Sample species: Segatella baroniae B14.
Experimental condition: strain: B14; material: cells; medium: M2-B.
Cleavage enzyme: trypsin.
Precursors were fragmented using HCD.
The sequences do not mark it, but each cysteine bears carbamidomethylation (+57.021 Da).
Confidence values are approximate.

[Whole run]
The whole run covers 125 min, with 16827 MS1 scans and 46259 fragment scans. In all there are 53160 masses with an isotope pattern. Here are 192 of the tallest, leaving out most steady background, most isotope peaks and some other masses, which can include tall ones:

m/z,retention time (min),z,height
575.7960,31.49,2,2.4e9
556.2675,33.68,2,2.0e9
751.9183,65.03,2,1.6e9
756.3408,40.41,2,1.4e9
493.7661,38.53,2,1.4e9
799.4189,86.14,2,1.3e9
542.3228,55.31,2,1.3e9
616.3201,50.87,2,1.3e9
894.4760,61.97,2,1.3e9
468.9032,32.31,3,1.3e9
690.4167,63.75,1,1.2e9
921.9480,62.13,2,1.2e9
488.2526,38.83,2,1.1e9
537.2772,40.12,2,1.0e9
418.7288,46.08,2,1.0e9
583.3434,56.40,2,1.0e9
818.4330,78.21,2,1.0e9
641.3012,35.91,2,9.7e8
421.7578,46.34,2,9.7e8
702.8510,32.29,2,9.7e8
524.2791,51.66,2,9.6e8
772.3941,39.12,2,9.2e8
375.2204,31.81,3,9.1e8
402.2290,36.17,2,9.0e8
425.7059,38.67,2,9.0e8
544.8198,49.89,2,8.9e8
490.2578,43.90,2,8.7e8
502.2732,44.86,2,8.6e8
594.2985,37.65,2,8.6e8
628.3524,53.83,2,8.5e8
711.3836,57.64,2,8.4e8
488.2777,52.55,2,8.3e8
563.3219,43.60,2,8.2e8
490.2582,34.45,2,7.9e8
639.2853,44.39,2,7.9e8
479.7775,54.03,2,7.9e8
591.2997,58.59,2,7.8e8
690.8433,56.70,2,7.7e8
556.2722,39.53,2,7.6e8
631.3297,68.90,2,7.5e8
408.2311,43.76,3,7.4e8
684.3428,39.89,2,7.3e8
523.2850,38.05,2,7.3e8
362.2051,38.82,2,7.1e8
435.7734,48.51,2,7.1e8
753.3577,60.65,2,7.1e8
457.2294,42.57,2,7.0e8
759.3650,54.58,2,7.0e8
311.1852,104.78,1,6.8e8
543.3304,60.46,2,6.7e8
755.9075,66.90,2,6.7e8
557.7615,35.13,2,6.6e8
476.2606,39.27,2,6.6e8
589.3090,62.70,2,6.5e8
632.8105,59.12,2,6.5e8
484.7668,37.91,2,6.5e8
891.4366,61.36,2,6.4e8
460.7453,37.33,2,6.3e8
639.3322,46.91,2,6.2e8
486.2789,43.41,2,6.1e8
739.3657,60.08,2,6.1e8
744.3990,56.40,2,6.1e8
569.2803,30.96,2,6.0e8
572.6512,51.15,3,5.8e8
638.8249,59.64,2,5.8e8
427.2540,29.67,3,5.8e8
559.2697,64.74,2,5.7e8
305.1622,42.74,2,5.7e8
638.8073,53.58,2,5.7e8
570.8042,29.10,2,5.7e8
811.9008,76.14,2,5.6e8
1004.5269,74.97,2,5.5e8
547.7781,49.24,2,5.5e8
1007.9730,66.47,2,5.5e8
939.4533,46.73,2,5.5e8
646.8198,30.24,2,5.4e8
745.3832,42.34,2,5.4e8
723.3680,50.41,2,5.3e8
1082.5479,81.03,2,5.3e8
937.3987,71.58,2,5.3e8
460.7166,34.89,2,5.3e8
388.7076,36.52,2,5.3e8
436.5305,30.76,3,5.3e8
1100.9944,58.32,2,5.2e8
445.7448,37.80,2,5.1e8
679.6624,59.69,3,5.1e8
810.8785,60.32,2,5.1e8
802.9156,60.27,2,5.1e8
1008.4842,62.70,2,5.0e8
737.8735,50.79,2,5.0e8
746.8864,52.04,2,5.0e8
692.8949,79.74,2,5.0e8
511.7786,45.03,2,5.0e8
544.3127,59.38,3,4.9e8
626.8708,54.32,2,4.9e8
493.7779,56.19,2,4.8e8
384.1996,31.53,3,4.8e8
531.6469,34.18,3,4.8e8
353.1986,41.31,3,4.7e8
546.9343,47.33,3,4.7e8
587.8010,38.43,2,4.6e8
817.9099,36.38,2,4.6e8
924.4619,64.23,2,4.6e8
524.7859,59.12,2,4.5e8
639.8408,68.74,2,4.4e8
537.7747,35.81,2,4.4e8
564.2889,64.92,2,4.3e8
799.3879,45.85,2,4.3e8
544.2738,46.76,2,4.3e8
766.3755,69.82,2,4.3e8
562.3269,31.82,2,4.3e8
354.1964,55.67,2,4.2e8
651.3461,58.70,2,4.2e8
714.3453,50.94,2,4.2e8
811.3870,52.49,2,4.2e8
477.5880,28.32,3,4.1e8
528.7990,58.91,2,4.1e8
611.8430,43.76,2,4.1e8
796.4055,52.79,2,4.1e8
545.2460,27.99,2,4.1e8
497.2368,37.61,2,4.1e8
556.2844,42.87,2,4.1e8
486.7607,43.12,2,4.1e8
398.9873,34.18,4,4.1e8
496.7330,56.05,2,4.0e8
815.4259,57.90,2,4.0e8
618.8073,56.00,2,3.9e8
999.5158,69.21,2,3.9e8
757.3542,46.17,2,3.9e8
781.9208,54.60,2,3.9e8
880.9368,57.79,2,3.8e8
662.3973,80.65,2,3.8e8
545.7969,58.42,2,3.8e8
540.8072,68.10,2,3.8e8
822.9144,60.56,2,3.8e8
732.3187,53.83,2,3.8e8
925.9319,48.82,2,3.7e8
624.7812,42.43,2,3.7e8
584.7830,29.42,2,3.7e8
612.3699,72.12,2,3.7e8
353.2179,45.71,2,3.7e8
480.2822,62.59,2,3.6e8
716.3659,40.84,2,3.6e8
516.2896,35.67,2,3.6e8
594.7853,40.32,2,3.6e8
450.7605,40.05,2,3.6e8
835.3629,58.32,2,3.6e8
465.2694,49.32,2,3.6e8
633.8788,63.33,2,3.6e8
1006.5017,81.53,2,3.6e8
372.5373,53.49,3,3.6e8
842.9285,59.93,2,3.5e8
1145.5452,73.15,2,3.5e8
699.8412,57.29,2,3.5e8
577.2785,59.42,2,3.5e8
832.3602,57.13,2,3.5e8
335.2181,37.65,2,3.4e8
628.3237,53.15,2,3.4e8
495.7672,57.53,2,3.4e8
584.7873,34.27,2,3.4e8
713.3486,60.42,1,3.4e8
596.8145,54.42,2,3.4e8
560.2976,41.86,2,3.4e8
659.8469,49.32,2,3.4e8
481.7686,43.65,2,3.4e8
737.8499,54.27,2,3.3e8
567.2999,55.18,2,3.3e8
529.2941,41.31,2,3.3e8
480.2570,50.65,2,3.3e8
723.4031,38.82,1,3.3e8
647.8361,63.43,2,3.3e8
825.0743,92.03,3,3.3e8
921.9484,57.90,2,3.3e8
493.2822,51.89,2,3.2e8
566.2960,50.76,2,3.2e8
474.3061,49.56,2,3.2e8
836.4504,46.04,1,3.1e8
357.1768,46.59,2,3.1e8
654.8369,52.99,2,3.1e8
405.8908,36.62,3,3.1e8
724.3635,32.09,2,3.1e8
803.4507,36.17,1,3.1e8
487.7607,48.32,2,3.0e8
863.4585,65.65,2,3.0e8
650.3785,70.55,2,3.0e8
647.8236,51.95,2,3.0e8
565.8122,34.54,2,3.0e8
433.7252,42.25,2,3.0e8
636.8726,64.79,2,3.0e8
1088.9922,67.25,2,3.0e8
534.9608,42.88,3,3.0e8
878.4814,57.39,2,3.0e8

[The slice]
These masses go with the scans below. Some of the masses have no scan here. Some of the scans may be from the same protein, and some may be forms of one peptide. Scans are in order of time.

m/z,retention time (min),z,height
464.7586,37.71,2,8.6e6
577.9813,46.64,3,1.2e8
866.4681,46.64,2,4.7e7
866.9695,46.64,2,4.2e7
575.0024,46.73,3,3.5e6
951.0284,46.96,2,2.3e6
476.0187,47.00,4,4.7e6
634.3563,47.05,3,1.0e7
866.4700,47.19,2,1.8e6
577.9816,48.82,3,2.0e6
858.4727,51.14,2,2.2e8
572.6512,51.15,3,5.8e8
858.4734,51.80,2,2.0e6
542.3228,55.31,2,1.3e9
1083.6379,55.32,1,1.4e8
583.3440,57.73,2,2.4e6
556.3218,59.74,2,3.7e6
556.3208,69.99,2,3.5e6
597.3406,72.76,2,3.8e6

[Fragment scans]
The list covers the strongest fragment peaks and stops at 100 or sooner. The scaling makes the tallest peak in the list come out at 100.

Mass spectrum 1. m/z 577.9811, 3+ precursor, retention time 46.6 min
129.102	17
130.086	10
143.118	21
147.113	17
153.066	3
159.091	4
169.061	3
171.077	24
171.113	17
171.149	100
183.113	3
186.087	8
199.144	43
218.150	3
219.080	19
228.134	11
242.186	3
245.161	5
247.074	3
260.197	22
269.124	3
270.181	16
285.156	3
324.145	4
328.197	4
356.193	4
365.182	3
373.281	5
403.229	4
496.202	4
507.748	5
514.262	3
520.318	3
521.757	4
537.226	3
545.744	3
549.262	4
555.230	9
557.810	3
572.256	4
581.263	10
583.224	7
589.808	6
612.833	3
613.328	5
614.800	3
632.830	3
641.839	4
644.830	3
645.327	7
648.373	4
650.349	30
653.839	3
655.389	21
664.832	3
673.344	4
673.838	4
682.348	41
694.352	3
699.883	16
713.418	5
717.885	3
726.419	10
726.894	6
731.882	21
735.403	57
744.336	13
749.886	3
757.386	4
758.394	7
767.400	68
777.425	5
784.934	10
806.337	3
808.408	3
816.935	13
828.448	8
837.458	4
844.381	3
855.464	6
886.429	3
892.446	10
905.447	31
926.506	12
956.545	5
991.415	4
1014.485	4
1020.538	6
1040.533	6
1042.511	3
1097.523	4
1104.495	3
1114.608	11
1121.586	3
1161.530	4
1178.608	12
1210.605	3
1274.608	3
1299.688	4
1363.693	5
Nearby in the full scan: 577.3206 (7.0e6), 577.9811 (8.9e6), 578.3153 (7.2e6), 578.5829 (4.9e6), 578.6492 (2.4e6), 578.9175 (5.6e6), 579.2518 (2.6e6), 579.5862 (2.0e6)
First choice: VVAVGQGTKDEQM(+15.99)ILK (99%)
Protein: Co-chaperonin GroES (groS, D8DZI5, Segatella baroniae)
Assigned peaks:
mz,ion
171.149,a2
767.400,y14++
735.403,y14-CH4SO++
199.144,b2
682.348,y12++
650.349,y12-CH4SO++
260.197,y2
143.118,internal VA-CO
731.882,y13++
147.113,y1
171.113,internal VA
129.102,y1-H2O
270.181,b3
699.883,y13-CH4SO++
816.935,y15++
1178.608,y10
1114.608,y10-CH4SO
228.134,internal AVG
130.086,y1-NH3
892.446,y7
784.934,y15-CH4SO++
186.087,internal GQ
828.448,y7-CH4SO
758.394,y14-H2O++
645.327,y11-NH3++
589.808,y10++
1020.538,y8
777.425,y6
373.281,y3
956.545,y8-CH4SO
713.418,y6-CH4SO
1363.693,y12
673.838,y12-NH3++
1299.688,y12-CH4SO
648.373,y5
356.193,internal AVGQ
673.344,y12-H2O++
557.810,y10-CH4SO++
242.186,a3
653.839,y11++
520.318,y4
1121.586,y9
285.156,internal VGQ
644.830,y11-H2O++
Probably mixed in: DMGSDWHPNYQGQAK [z=3] - y2 218.150, b2 247.074, y4 403.229, y6 694.352, y8 905.447, y9 1042.511

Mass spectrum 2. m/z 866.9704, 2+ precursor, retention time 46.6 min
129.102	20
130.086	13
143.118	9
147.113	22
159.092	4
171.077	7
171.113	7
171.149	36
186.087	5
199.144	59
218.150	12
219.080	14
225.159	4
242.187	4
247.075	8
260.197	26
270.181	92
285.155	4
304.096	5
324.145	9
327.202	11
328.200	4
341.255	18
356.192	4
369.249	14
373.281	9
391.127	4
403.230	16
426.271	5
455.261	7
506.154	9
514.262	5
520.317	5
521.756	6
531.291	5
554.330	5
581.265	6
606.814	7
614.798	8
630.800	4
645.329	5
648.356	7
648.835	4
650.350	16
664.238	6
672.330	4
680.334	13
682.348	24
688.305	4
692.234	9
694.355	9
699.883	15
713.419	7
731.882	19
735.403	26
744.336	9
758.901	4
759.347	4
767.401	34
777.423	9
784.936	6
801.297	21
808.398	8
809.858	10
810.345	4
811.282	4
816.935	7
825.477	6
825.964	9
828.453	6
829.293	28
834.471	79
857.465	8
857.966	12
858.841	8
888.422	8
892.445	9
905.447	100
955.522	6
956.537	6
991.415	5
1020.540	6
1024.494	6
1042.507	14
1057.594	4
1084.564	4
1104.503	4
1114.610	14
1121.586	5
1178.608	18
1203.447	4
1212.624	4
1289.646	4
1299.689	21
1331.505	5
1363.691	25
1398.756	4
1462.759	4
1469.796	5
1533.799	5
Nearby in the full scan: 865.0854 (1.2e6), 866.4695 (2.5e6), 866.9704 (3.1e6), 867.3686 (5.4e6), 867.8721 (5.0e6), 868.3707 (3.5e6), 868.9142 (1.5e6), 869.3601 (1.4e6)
First choice: VVAVGQGTKDEQM(+15.99)ILK as its M+1 isotope (99%)
Protein: Co-chaperonin GroES (groS, D8DZI5, Segatella baroniae)
Assigned peaks:
mz,ion
270.181,b3
834.471,precursor-CH4SO++
199.144,b2
171.149,a2
767.401,y14++
735.403,y14-CH4SO++
260.197,y2
1363.691,y12
682.348,y12++
147.113,y1
1299.689,y12-CH4SO
129.102,y1-H2O
731.882,y13++
341.255,a4
1178.608,y10
650.350,y12-CH4SO++
699.883,y13-CH4SO++
1114.610,y10-CH4SO
369.249,b4
680.334,b13++
130.086,y1-NH3
857.966,precursor-H2O++ iso1
327.202,internal VAVG
892.445,y7
777.423,y6
373.281,y3
143.118,internal VA-CO
857.465,precursor-H2O++
816.935,y15++
171.113,internal VA
713.419,y6-CH4SO
606.814,b12++
956.537,y8-CH4SO
955.522,b10
1020.540,y8
784.936,y15-CH4SO++
554.330,b6
645.329,y11-NH3++
186.087,internal GQ
426.271,b5
1121.586,y9
1533.799,y14
1469.796,y14-CH4SO
520.317,y4
1462.759,y13
285.155,internal VGQ
242.187,a3
356.192,internal AVGQ
1212.624,b12
1398.756,y13-CH4SO
1084.564,b11
1289.646,y11-NH3
1057.594,y9-CH4SO

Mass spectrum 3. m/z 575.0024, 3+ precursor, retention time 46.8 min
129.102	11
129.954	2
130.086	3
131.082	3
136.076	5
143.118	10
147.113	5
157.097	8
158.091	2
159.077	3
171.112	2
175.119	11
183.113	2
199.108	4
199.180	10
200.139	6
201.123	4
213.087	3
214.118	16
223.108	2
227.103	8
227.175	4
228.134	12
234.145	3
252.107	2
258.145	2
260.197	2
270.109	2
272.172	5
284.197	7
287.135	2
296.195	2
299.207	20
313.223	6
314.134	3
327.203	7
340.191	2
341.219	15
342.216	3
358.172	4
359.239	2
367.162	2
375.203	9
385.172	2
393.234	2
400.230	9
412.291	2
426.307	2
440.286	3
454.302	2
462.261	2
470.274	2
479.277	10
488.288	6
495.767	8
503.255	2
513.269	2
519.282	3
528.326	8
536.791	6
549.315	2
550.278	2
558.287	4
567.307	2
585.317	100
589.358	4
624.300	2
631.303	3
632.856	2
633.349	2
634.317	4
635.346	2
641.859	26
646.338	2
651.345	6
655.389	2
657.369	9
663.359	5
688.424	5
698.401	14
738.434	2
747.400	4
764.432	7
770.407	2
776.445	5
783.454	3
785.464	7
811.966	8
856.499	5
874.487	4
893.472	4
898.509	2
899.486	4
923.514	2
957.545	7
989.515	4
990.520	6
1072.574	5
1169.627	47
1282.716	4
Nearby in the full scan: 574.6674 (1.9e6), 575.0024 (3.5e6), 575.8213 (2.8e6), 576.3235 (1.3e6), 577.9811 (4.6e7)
First choice: VGGIIIPDTAKEKPQR as its M+1 isotope (99%)
Protein: Co-chaperonin GroES (groS, D8DZI5, Segatella baroniae)
Assigned peaks:
mz,ion
585.317,y10++
1169.627,y10
641.859,y11++
299.207,a4
214.118,b3
341.219,internal GGII
698.401,y12++
228.134,internal GGI
129.102,a2
175.119,y1
143.118,internal GI-CO
199.180,internal II-CO
479.277,y8++
400.230,y3
657.369,y5
811.966,y15++
157.097,b2
528.326,y4
785.464,y6
327.203,b4
957.545,y8
284.197,internal GII
200.139,internal AK
536.791,y9++
856.499,y7
1072.574,y9
1282.716,y11
227.175,internal II
314.134,internal PDT
213.087,internal PD
440.286,b5
783.454,y14++
513.269,internal PDTAK
171.112,internal GI
258.145,internal KE
385.172,internal PDTA
412.291,a5
470.274,y8-H2O++
633.349,y11-NH3++
393.234,y6++
158.091,y1-NH3
632.856,y11-H2O++

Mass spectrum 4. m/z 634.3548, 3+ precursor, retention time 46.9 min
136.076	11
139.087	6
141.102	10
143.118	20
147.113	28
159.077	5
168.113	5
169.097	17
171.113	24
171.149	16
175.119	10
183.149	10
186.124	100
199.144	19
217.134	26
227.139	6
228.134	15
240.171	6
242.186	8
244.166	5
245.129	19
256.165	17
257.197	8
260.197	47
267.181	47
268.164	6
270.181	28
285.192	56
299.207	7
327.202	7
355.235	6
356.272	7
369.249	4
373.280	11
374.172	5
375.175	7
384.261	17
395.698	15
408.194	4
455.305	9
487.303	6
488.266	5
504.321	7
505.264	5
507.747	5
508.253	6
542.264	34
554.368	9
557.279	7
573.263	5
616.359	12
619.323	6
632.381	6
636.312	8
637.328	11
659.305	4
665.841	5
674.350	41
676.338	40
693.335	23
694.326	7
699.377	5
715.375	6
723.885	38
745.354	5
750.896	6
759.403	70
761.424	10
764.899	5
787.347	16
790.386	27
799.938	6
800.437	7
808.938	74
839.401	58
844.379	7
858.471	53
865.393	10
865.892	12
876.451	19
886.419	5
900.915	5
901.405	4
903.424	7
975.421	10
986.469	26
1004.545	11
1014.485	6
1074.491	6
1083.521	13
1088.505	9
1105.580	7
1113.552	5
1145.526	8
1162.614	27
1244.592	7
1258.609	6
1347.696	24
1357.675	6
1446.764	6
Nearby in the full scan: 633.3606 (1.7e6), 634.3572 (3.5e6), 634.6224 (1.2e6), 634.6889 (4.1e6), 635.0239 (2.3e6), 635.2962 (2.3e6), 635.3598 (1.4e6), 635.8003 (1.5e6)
Against scan 1, the neutral mass is about 169.12 Da heavier. Shared peaks include that scan's y1, y2 and y3.
First choice: GKVVAVGQGTKDEQMILK (99%)
Protein: Co-chaperonin GroES (groS, D8DZI5, Segatella baroniae)
Assigned peaks:
mz,ion
186.124,b2
808.938,y15++
759.403,y14++
285.192,b3
858.471,y16++
260.197,y2
267.181,b3-H2O
674.350,y12++
723.885,y13++
147.113,y1
270.181,internal VVA
1162.614,y10
1347.696,y12
171.113,internal VA
143.118,internal VA-CO
876.451,y7
199.144,internal VV
384.261,b4
169.097,b2-NH3
171.149,internal VV-CO
228.134,internal AVG
1004.545,y8
373.280,y3
637.328,y11-NH3++
761.424,y6
554.368,b6
257.197,a3
242.186,y2-H2O
504.321,y4
327.202,internal VAVG
800.437,y15-H2O++ iso1
750.896,y14-NH3++
715.375,y13-NH3++
632.381,y5
799.938,y15-H2O++
268.164,b3-NH3
1446.764,y13
665.841,y12-NH3++
764.899,b15++
159.077,internal GT
699.377,b14++
168.113,b2-H2O
369.249,internal VVAV

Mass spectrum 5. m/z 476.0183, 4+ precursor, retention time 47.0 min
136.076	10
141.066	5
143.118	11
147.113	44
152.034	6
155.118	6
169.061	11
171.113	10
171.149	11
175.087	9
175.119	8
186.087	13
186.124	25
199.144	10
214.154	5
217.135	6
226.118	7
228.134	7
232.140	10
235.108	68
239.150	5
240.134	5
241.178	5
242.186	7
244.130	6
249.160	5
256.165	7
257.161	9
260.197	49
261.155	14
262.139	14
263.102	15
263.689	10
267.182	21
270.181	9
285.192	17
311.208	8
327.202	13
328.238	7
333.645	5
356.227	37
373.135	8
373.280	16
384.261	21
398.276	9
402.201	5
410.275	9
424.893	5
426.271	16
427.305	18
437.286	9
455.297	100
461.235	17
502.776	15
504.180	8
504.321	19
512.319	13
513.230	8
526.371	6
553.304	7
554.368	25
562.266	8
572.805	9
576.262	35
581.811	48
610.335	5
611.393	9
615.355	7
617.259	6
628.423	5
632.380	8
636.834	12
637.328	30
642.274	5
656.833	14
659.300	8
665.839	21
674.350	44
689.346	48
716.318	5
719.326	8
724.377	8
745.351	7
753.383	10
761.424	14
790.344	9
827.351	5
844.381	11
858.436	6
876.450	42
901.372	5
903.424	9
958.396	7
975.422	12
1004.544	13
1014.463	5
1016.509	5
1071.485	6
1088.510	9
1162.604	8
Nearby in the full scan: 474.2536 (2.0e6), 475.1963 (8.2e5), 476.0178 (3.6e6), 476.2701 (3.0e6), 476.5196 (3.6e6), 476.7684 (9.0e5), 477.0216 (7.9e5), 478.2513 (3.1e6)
Same neutral mass as scan 4, at another charge and at about the same time. Shared peaks include that scan's y3, y4, y5, y6, y7, y8, y10 and y12++.
First choice: GKVVAVGQGTKDEQMILK (99%)
Protein: Co-chaperonin GroES (groS, D8DZI5, Segatella baroniae)
Assigned peaks:
mz,ion
455.297,b5
260.197,y2
581.811,y10++
674.350,y12++
147.113,y1
876.450,y7
637.328,y11-NH3++
186.124,b2
554.368,b6
267.182,b3-H2O
665.839,y12-NH3++
384.261,b4
504.321,y4
427.305,a5
285.192,b3
373.280,y3
502.776,y8++
761.424,y6
186.087,internal GQ
1004.544,y8
327.202,internal VAVG
636.834,y11-H2O++
171.149,internal VV-CO
143.118,internal VA-CO
171.113,internal VA
199.144,internal VV
270.181,internal VVA
572.805,y10-H2O++
398.276,internal KVVA
437.286,b5-H2O
611.393,b7
373.135,internal DEQ
504.180,internal DEQM
1162.604,y10
632.380,y5
242.186,y2-H2O
553.304,y9++
228.134,internal AVG
615.355,y17+++
244.130,internal KD
858.436,y7-H2O
526.371,a6
402.201,internal GTKD

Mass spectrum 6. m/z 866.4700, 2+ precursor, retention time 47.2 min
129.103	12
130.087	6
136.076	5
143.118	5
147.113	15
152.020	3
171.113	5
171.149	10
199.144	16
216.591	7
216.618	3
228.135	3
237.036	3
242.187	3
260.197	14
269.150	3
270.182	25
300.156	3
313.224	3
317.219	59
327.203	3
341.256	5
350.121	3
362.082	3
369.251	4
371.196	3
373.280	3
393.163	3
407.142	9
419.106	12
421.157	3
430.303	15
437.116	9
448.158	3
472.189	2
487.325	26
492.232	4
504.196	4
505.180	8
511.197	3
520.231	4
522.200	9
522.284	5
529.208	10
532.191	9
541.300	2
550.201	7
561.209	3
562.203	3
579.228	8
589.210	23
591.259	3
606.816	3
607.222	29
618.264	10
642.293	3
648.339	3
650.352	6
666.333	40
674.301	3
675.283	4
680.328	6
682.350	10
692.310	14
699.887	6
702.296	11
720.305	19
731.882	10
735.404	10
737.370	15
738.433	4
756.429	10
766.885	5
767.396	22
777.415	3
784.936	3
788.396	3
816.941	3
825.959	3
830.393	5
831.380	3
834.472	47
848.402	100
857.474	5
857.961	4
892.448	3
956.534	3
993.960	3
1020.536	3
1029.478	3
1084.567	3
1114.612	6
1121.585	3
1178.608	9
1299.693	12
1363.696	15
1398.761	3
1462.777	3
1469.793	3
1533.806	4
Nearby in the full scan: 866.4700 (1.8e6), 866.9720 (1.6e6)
The same neutral mass as scan 1, in a different charge state. The peaks in common include scan 1's y8, y9, y10, y12, y12++, y13++, y14++ and y15++.
First choice: VVAVGQGTKDEQM(+15.99)ILK (99%)
Protein: Co-chaperonin GroES (groS, D8DZI5, Segatella baroniae)
Assigned peaks:
mz,ion
834.472,precursor-CH4SO++
270.182,b3
767.396,y14++
199.144,b2
1363.696,y12
147.113,y1
260.197,y2
129.103,y1-H2O
1299.693,y12-CH4SO
682.350,y12++
171.149,a2
735.404,y14-CH4SO++
731.882,y13++
1178.608,y10
699.887,y13-CH4SO++
1114.612,y10-CH4SO
680.328,b13++
650.352,y12-CH4SO++
130.087,y1-NH3
341.256,a4
857.474,precursor-H2O++
857.961,precursor-NH3++
1533.806,y14
369.251,b4
228.135,internal AVG
892.448,y7
242.187,a3
816.941,y15++
1462.777,y13
373.280,y3
327.203,internal VAVG
1020.536,y8
1084.567,b11
777.415,y6
1121.585,y9
1469.793,y14-CH4SO
606.816,b12++
1398.761,y13-CH4SO
784.936,y15-CH4SO++

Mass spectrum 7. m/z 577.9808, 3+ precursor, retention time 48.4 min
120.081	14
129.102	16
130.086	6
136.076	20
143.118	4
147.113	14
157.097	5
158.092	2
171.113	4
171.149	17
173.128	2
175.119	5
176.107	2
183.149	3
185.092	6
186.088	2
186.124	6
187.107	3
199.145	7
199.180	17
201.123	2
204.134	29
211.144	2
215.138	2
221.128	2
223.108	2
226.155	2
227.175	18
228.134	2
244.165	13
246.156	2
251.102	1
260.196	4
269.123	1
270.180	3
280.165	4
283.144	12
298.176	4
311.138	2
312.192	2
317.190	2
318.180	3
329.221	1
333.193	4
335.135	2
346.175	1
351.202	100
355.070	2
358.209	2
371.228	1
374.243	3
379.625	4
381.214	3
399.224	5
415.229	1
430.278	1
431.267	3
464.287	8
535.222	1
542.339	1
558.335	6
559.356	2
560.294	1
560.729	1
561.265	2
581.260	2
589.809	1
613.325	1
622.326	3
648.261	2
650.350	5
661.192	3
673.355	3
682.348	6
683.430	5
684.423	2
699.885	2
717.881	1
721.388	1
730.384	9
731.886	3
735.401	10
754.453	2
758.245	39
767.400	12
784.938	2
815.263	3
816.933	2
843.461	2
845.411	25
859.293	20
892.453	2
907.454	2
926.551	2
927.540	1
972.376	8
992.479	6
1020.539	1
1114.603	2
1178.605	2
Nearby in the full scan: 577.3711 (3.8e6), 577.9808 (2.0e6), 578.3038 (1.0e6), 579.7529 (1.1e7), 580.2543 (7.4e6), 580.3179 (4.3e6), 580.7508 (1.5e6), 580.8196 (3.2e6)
Same precursor as scan 1, but 2 min later. Shared peaks include that scan's y7, y8, y10, y10++, y12++, y13++, y14++ and y15++.
First choice: VVAVGQGTKDEQM(+15.99)ILK (90%)
Protein: Co-chaperonin GroES (groS, D8DZI5, Segatella baroniae)
Assigned peaks:
mz,ion
171.149,a2
129.102,y1-H2O
147.113,y1
767.400,y14++
735.401,y14-CH4SO++
199.145,b2
682.348,y12++
130.086,y1-NH3
650.350,y12-CH4SO++
260.196,y2
731.886,y13++
270.180,b3
816.933,y15++
699.885,y13-CH4SO++
1178.605,y10
892.453,y7
784.938,y15-CH4SO++
1114.603,y10-CH4SO
589.809,y10++
1020.539,y8

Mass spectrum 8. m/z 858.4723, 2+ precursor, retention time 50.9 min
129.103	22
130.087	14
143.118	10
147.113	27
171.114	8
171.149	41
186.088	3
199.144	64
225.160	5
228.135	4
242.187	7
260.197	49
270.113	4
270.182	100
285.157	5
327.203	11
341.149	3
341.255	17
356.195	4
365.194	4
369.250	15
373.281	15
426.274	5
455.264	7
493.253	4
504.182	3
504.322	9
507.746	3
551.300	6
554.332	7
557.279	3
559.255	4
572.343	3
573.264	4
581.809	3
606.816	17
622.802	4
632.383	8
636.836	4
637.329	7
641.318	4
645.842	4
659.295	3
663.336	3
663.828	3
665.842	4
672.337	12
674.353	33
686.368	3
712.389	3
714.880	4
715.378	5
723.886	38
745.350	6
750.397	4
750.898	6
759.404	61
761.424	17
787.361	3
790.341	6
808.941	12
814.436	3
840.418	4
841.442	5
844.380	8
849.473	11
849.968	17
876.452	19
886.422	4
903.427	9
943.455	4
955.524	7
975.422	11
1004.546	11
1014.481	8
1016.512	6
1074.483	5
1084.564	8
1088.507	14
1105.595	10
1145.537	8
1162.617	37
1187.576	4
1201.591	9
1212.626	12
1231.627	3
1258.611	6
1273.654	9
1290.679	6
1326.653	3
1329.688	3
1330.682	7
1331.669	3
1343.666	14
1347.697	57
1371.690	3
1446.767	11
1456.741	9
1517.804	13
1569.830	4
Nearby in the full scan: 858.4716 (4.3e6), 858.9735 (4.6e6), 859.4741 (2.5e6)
Compared with scan 7, the neutral mass is about 15.99 Da lighter. Shared peaks include that scan's b2, b3, y1 and y2. Moved by the same mass, divided by the ion's charge: that scan's y7 to 876.452, y8 to 1004.546, y10 to 1162.617, y10++ to 581.809, y12++ to 674.353.
First choice: VVAVGQGTKDEQMILK (99%)
Protein: Co-chaperonin GroES (groS, D8DZI5, Segatella baroniae)
Assigned peaks:
mz,ion
270.182,b3
199.144,b2
759.404,y14++
1347.697,y12
260.197,y2
171.149,a2
723.886,y13++
1162.617,y10
674.353,y12++
147.113,y1
129.103,y1-H2O
876.452,y7
761.424,y6
849.968,precursor-NH3++
606.816,b12++
341.255,a4
373.281,y3
369.250,b4
1343.666,b13
130.087,y1-NH3
1517.804,y14
1212.626,b12
808.941,y15++
672.337,b13++
1004.546,y8
1446.767,y13
327.203,internal VAVG
849.473,precursor-H2O++
143.118,internal VA-CO
1105.595,y9
1456.741,b14
1273.654,y11-NH3
504.322,y4
632.383,y5
171.114,internal VA
1084.564,b11
955.524,b10
242.187,a3
1330.682,y12-NH3
637.329,y11-NH3++
554.332,b6
750.898,y14-NH3++
1290.679,y11
715.378,y13-NH3++
285.157,internal VGQ
426.274,b5
645.842,y11++
750.397,y14-H2O++
356.195,internal AVGQ
714.880,y13-H2O++
1569.830,b15
665.842,y12-NH3++
228.135,internal AVG
636.836,y11-H2O++
1329.688,y12-H2O
663.336,b13-H2O++
663.828,b13-NH3++
186.088,internal GQ
581.809,y10++

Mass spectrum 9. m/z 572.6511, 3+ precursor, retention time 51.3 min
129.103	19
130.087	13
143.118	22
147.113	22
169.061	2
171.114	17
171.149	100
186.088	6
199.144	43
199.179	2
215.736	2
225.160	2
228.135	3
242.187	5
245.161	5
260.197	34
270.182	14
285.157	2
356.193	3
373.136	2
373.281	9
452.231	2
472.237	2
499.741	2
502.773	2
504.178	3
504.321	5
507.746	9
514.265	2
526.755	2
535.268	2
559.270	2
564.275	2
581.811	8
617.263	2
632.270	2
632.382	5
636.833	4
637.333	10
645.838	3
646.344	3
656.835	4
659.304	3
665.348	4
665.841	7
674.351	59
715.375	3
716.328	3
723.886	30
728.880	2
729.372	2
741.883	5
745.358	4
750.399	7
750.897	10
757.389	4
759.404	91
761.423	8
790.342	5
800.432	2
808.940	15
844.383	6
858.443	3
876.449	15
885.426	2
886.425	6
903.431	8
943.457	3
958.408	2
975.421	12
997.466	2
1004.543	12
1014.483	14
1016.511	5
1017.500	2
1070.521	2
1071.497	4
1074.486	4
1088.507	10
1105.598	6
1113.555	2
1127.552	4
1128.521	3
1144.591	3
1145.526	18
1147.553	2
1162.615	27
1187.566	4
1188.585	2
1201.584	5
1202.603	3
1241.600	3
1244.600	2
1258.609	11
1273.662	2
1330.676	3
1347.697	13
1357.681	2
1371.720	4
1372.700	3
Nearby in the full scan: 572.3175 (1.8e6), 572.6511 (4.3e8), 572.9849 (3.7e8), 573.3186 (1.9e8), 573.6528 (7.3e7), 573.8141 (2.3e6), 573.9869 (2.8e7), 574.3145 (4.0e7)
Same neutral mass as scan 8, at another charge and at about the same time. The peaks in common include that scan's y10, y10++, y11++, y12, y12++, y13++, y14++ and y15++.
First choice: VVAVGQGTKDEQMILK (99%)
Protein: Co-chaperonin GroES (groS, D8DZI5, Segatella baroniae)
Assigned peaks:
mz,ion
171.149,a2
759.404,y14++
674.351,y12++
199.144,b2
260.197,y2
723.886,y13++
1162.615,y10
143.118,internal VA-CO
147.113,y1
129.103,y1-H2O
171.114,internal VA
876.449,y7
808.940,y15++
270.182,b3
130.087,y1-NH3
1347.697,y12
1004.543,y8
750.897,y14-NH3++
637.333,y11-NH3++
373.281,y3
581.811,y10++
761.423,y6
750.399,y14-H2O++
665.841,y12-NH3++
1105.598,y9
186.088,internal GQ
504.321,y4
242.187,a3
632.382,y5
636.833,y11-H2O++
665.348,y12-H2O++
228.135,internal AVG
356.193,internal AVGQ
1330.676,y12-NH3
715.375,y13-NH3++
858.443,y7-H2O
646.344,y11++ iso1
504.178,internal DEQM
645.838,y11++
373.136,internal DEQ
285.157,internal VGQ
502.773,y8++
800.432,y15-NH3++
728.880,b14++

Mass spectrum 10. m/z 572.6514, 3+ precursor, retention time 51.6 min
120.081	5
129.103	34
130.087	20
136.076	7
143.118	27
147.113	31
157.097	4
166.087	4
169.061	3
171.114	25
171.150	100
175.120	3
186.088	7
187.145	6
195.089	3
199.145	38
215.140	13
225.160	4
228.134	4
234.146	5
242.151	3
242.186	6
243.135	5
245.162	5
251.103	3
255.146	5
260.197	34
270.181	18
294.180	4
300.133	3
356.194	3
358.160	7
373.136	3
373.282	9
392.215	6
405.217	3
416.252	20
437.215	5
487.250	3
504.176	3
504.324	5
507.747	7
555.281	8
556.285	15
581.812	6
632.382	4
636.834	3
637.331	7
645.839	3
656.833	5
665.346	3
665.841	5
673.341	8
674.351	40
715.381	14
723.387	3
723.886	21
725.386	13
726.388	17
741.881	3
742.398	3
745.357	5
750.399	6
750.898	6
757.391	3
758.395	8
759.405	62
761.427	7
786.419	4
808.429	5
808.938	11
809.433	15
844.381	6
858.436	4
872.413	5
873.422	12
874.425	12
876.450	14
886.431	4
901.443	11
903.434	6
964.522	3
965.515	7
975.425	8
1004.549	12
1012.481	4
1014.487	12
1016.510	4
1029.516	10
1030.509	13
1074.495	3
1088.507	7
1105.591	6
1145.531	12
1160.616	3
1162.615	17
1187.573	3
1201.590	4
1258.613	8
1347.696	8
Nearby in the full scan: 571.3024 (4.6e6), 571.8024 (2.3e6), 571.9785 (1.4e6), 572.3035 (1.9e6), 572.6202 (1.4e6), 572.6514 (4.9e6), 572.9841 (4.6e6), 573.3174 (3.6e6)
The same precursor as scan 9 and at about the same time. Shared peaks include scan 9's y10, y10++, y11++, y12, y12++, y13++, y14++ and y15++.
First choice: VVAVGQGTKDEQMILK (99%)
Protein: Co-chaperonin GroES (groS, D8DZI5, Segatella baroniae)
Assigned peaks:
mz,ion
171.150,a2
759.405,y14++
674.351,y12++
199.145,b2
129.103,y1-H2O
260.197,y2
147.113,y1
143.118,internal VA-CO
171.114,internal VA
723.886,y13++
130.087,y1-NH3
270.181,b3
1162.615,y10
809.433,y15++ iso1
876.450,y7
1004.549,y8
808.938,y15++
373.282,y3
1347.696,y12
637.331,y11-NH3++
186.088,internal GQ
761.427,y6
1105.591,y9
242.186,a3
750.898,y14-NH3++
187.145,y3++
750.399,y14-H2O++
581.812,y10++
504.324,y4
665.841,y12-NH3++
632.382,y5
858.436,y7-H2O
157.097,internal VG
228.134,internal AVG
636.834,y11-H2O++
665.346,y12-H2O++
356.194,internal AVGQ
645.839,y11++
504.176,internal DEQM
373.136,internal DEQ

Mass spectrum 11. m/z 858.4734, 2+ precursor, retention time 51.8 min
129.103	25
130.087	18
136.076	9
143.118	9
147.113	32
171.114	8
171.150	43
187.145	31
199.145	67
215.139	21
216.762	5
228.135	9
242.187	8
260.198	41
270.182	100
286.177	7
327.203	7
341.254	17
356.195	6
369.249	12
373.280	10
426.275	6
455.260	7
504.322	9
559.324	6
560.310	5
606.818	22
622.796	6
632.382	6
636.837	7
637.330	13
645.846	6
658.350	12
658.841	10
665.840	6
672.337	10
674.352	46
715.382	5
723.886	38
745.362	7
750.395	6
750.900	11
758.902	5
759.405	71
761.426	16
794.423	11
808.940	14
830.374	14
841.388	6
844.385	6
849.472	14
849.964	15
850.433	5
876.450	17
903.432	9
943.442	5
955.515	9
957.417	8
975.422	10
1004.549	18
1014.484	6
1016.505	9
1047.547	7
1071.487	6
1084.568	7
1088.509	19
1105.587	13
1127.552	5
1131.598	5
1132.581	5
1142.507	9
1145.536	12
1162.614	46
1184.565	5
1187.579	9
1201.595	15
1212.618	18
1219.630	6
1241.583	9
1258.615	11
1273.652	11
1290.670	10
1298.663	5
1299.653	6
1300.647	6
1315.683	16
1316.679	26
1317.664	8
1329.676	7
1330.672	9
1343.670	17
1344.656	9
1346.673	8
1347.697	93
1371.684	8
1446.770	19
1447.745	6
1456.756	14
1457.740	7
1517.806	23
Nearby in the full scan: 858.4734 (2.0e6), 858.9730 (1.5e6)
The same neutral mass as scan 10, at another charge and at about the same time. The peaks in common include that scan's y9, y10, y11++, y12, y12++, y13++, y14++ and y15++.
First choice: VVAVGQGTKDEQMILK (99%)
Protein: Co-chaperonin GroES (groS, D8DZI5, Segatella baroniae)
Assigned peaks:
mz,ion
270.182,b3
1347.697,y12
759.405,y14++
199.145,b2
1162.614,y10
674.352,y12++
171.150,a2
260.198,y2
723.886,y13++
147.113,y1
129.103,y1-H2O
1517.806,y14
606.818,b12++
1446.770,y13
1212.618,b12
1004.549,y8
130.087,y1-NH3
341.254,a4
876.450,y7
1343.670,b13
761.426,y6
849.964,precursor-NH3++
808.940,y15++
849.472,precursor-H2O++
1456.756,b14
1105.587,y9
637.330,y11-NH3++
369.249,b4
750.900,y14-NH3++
1273.652,y11-NH3
672.337,b13++
373.280,y3
1290.670,y11
955.515,b10
504.322,y4
228.135,internal AVG
143.118,internal VA-CO
1330.672,y12-NH3
171.114,internal VA
242.187,a3
327.203,internal VAVG
636.837,y11-H2O++
1084.568,b11
1329.676,y12-H2O
426.275,b5
750.395,y14-H2O++
356.195,internal AVGQ
632.382,y5
665.840,y12-NH3++
645.846,y11++
715.382,y13-NH3++
Probably mixed in: TIANPSTEQTLLQNGK [z=2] - b2 215.139, b3 286.177, y5 559.324, y10 1131.598, y12 1315.683

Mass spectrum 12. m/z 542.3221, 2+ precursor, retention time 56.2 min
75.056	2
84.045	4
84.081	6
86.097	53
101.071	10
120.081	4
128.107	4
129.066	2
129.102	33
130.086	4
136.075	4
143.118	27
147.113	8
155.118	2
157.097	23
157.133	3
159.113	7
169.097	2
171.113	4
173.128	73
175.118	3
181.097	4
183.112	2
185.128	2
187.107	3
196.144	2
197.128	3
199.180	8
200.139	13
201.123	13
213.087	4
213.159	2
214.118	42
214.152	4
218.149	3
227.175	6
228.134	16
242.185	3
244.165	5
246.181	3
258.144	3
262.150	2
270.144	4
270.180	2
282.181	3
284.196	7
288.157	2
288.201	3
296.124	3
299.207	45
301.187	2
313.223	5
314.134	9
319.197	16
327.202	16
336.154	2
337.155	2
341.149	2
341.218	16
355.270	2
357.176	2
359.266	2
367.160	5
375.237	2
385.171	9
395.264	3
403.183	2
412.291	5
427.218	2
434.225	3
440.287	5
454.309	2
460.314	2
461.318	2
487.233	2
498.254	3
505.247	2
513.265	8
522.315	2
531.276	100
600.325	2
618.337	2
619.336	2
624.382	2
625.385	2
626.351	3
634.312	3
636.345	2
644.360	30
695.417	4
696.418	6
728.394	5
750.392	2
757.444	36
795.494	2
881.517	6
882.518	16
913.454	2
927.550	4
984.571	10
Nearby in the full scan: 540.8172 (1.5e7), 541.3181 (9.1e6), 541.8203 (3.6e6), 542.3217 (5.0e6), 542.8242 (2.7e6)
First choice: VGGIIIPDTAK (99%)
Protein: Co-chaperonin GroES (groS, D8DZI5, Segatella baroniae)
Assigned peaks:
mz,ion
531.276,y5
86.097,L/I immonium
299.207,a4
214.118,b3
757.444,y7
129.102,a2
644.360,y6
143.118,internal GI-CO
157.097,b2
341.218,internal GGII
319.197,y3
228.134,internal GGI
327.202,b4
201.123,y2-NH3
200.139,y2-H2O
984.571,y10
314.134,internal PDT
385.171,internal PDTA
147.113,y1
513.265,y5-H2O
199.180,internal II-CO
284.196,internal GII
84.081,K-NH3 immonium
227.175,internal II
412.291,a5
440.287,b5
130.086,y1-NH3
927.550,y9
213.087,internal PD
171.113,internal GI
218.149,y2
434.225,y4
626.351,y6-H2O
296.124,internal PDT-H2O
427.218,internal IPDT
301.187,y3-H2O

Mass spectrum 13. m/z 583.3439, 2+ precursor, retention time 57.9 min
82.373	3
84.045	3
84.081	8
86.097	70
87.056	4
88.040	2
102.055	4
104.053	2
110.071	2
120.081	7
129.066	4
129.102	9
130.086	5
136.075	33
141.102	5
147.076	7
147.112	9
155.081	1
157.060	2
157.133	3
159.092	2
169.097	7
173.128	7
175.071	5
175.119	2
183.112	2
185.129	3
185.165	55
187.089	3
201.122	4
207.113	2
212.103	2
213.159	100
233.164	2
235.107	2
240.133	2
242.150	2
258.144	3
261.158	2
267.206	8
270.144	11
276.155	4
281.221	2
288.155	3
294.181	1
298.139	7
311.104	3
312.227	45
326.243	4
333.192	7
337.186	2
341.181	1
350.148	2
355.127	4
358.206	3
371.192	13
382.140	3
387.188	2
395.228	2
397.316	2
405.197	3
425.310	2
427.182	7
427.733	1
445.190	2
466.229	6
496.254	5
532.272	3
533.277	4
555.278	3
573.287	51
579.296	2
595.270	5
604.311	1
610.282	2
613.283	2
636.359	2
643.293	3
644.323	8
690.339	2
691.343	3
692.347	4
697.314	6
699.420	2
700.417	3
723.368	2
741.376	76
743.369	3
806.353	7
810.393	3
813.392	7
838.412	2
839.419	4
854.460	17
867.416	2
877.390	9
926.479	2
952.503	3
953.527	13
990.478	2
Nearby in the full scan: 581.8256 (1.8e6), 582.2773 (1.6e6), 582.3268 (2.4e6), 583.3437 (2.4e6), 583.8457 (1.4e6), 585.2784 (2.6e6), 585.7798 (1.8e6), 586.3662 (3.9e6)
First choice: VLVLPAPAEEK (99%)
Protein: Co-chaperonin GroES (groS, D8DZI5, Segatella baroniae)
Assigned peaks:
mz,ion
213.159,b2
741.376,y7
86.097,L/I immonium
185.165,a2
573.287,y5
312.227,b3
854.460,y8
371.192,y7++
953.527,y9
147.112,y1
129.102,y1-H2O
84.081,K-NH3 immonium
644.323,y6
169.097,internal PA
298.139,internal PAE
427.182,internal PAEE
466.229,internal PAPAE
130.086,y1-NH3
141.102,internal PA-CO
595.270,internal PAPAEE
326.243,internal LVL
102.055,E immonium
276.155,y2
555.278,y5-H2O
405.197,y3
84.045,E-H2O immonium
258.144,y2-H2O
397.316,a4
337.186,internal PAPA
425.310,b4
723.368,y7-H2O
387.188,y3-H2O
240.133,internal APA
427.733,y8++

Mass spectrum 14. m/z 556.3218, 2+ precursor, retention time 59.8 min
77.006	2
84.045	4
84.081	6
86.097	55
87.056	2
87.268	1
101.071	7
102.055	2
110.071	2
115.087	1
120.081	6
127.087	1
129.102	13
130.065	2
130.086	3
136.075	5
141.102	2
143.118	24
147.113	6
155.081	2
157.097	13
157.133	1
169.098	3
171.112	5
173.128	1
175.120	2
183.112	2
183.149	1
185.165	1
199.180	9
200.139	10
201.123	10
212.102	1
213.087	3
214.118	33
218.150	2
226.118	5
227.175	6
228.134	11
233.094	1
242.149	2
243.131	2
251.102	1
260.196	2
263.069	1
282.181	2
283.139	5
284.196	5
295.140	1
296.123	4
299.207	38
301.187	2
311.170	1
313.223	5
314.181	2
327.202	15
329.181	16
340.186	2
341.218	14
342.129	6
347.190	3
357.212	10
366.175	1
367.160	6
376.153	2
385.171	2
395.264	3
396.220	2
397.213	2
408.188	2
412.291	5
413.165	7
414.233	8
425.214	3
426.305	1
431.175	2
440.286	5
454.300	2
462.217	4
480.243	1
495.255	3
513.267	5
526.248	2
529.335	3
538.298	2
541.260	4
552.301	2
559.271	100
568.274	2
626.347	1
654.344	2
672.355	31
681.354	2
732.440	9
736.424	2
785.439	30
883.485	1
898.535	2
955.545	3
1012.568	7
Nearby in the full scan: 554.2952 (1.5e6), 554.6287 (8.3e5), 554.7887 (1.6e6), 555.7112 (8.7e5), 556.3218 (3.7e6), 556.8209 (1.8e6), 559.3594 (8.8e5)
Relative to scan 12, this peptide measures about 28.00 Da heavier. Shared peaks include that scan's b2, b3, b4, b5, y1 and y2. Shifted by that mass: scan 12's y3 to 347.190, y4 to 462.217, y5 to 559.271, y6 to 672.355, y7 to 785.439.
First choice: VGGIIIPDT(+27.99)AK (90%)
Protein: Co-chaperonin GroES (groS, D8DZI5, Segatella baroniae)
Assigned peaks:
mz,ion
559.271,y5
86.097,L/I immonium
299.207,a4
214.118,b3
672.355,y6
785.439,y7
143.118,internal GI-CO
329.181,y3-H2O
327.202,b4
341.218,internal GGII
157.097,b2
129.102,a2
228.134,internal GGI
200.139,y2-H2O
201.123,y2-NH3
199.180,internal II-CO
1012.568,y10
413.165,internal PDT(+27.99)A
84.081,K-NH3 immonium
342.129,internal PDT(+27.99)
147.113,y1
227.175,internal II
440.286,b5
284.196,internal GII
412.291,a5
171.112,internal GI
541.260,y5-H2O
462.217,y4
130.086,y1-NH3
955.545,y9
347.190,y3
213.087,internal PD
654.344,y6-H2O
218.150,y2

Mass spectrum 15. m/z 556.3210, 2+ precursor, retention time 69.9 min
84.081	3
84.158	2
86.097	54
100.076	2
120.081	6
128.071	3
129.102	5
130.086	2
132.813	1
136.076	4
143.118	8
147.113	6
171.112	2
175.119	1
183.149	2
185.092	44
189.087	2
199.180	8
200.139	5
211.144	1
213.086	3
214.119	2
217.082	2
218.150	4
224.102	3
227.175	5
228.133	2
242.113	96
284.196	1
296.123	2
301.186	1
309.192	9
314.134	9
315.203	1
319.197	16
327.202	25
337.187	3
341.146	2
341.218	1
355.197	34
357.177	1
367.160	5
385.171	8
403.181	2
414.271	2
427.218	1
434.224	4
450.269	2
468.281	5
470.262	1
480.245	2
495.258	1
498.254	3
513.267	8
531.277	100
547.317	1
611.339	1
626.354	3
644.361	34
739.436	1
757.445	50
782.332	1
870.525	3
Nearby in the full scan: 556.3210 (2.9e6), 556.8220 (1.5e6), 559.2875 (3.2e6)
Compared with scan 12, the neutral mass is about 28.00 Da heavier. Recurring here: scan 12's y1, y2, y3, y4, y5, y6 and y7. Moved by the same mass: scan 12's b2 to 185.092, b3 to 242.113, b4 to 355.197, b5 to 468.281.
First choice: (+27.99)-VGGIIIPDTAK (85%); alternatively something else (15%)
Protein: Co-chaperonin GroES (groS, D8DZI5, Segatella baroniae)
Assigned peaks:
mz,ion
531.277,y5
242.113,b3
86.097,L/I immonium
757.445,y7
185.092,b2
355.197,b4
644.361,y6
327.202,a4
319.197,y3
314.134,internal PDT
385.171,internal PDTA
513.267,y5-H2O
199.180,internal II-CO
143.118,internal GI-CO
147.113,y1
227.175,internal II
129.102,y1-H2O
468.281,b5
200.139,y2-H2O
434.224,y4
218.150,y2
128.071,b1
84.081,K-NH3 immonium
626.354,y6-H2O
224.102,b3-H2O
213.086,internal PD
337.187,b4-H2O
870.525,y8
217.082,internal DT
296.123,internal PDT-H2O
130.086,y1-NH3
100.076,a1
171.112,internal GI
214.119,a3
450.269,b5-H2O
228.133,internal GGI
183.149,internal IP-CO
189.087,internal DT-CO
427.218,internal IPDT
547.317,precursor-H2O++
284.196,internal GII
341.218,internal GGII
739.436,y7-H2O
301.186,y3-H2O
211.144,internal IP

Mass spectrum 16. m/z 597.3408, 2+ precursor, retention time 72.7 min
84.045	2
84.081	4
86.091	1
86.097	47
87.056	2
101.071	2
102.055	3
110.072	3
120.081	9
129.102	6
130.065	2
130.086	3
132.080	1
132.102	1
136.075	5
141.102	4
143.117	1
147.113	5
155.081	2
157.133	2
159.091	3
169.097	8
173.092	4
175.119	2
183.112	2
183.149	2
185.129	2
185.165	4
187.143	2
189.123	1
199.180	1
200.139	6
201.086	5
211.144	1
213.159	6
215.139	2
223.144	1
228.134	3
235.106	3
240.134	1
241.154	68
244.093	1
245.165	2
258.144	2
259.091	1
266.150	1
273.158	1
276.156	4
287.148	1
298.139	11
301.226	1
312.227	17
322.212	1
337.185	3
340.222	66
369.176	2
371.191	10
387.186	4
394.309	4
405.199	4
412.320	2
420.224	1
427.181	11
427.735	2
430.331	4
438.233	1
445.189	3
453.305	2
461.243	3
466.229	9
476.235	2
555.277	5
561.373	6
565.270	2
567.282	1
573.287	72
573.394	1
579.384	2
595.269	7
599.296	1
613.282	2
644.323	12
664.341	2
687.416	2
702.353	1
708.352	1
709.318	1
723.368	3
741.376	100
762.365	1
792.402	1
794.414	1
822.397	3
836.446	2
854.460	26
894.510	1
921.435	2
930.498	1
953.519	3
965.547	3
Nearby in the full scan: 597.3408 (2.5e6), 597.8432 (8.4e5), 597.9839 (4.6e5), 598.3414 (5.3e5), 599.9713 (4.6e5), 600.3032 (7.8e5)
Relative to scan 13, the neutral mass is about 27.99 Da heavier. Recurring here: that scan's y3, y5, y6, y7, y7++, y8, y8++ and y9. Shifted by that mass: scan 13's b2 to 241.154, b3 to 340.222, b4 to 453.305.
First choice: (+27.99)-VLVLPAPAEEK (85%); alternatively something else (15%)
Protein: Co-chaperonin GroES (groS, D8DZI5, Segatella baroniae)
Assigned peaks:
mz,ion
741.376,y7
573.287,y5
241.154,b2
340.222,b3
86.097,L/I immonium
854.460,y8
312.227,a3
644.323,y6
298.139,internal PAE
427.181,internal PAEE
371.191,y7++
466.229,internal PAPAE
169.097,internal PA
595.269,internal PAPAEE
213.159,a2
129.102,y1-H2O
147.113,y1
555.277,y5-H2O
201.086,internal AE
173.092,internal AE-CO
405.199,y3
387.186,y3-H2O
141.102,internal PA-CO
276.156,y2
84.081,K-NH3 immonium
337.185,internal PAPA
723.368,y7-H2O
953.519,y9
130.086,y1-NH3
102.055,E immonium
453.305,b4
476.235,y4
84.045,E-H2O immonium
258.144,y2-H2O
369.176,internal APAE
836.446,y8-H2O
183.149,internal LP-CO
427.735,y8++
211.144,internal LP
322.212,b3-H2O
266.150,internal PAP
223.144,b2-H2O
259.091,internal EE
240.134,internal APA
287.148,y5++

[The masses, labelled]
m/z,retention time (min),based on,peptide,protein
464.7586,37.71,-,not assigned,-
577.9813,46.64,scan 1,VVAVGQGTKDEQM(+15.99)ILK,groS
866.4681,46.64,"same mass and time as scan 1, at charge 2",VVAVGQGTKDEQM(+15.99)ILK,groS
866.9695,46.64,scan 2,VVAVGQGTKDEQM(+15.99)ILK as its M+1 isotope,groS
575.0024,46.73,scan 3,VGGIIIPDTAKEKPQR as its M+1 isotope,groS
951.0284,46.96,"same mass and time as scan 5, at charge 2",GKVVAVGQGTKDEQMILK,groS
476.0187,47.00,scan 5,GKVVAVGQGTKDEQMILK,groS
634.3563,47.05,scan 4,GKVVAVGQGTKDEQMILK,groS
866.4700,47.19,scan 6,VVAVGQGTKDEQM(+15.99)ILK,groS
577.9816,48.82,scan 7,VVAVGQGTKDEQM(+15.99)ILK,groS
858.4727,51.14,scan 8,VVAVGQGTKDEQMILK,groS
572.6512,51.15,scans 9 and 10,VVAVGQGTKDEQMILK,groS
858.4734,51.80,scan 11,VVAVGQGTKDEQMILK,groS
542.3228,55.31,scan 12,VGGIIIPDTAK,groS
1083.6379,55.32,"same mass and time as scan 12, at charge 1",VGGIIIPDTAK,groS
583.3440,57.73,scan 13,VLVLPAPAEEK,groS
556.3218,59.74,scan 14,VGGIIIPDT(+27.99)AK,groS
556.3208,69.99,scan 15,(+27.99)-VGGIIIPDTAK,groS
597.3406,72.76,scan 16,(+27.99)-VLVLPAPAEEK,groS

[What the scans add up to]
- Scans 1, 2, 3, 4, 5, 6, 7, 8, 9, 10, 11, 12, 13, 14, 15 and 16: 5 peptides of Co-chaperonin GroES (groS, D8DZI5, Segatella baroniae). These scans cover residues 10-54 of its 90 residues.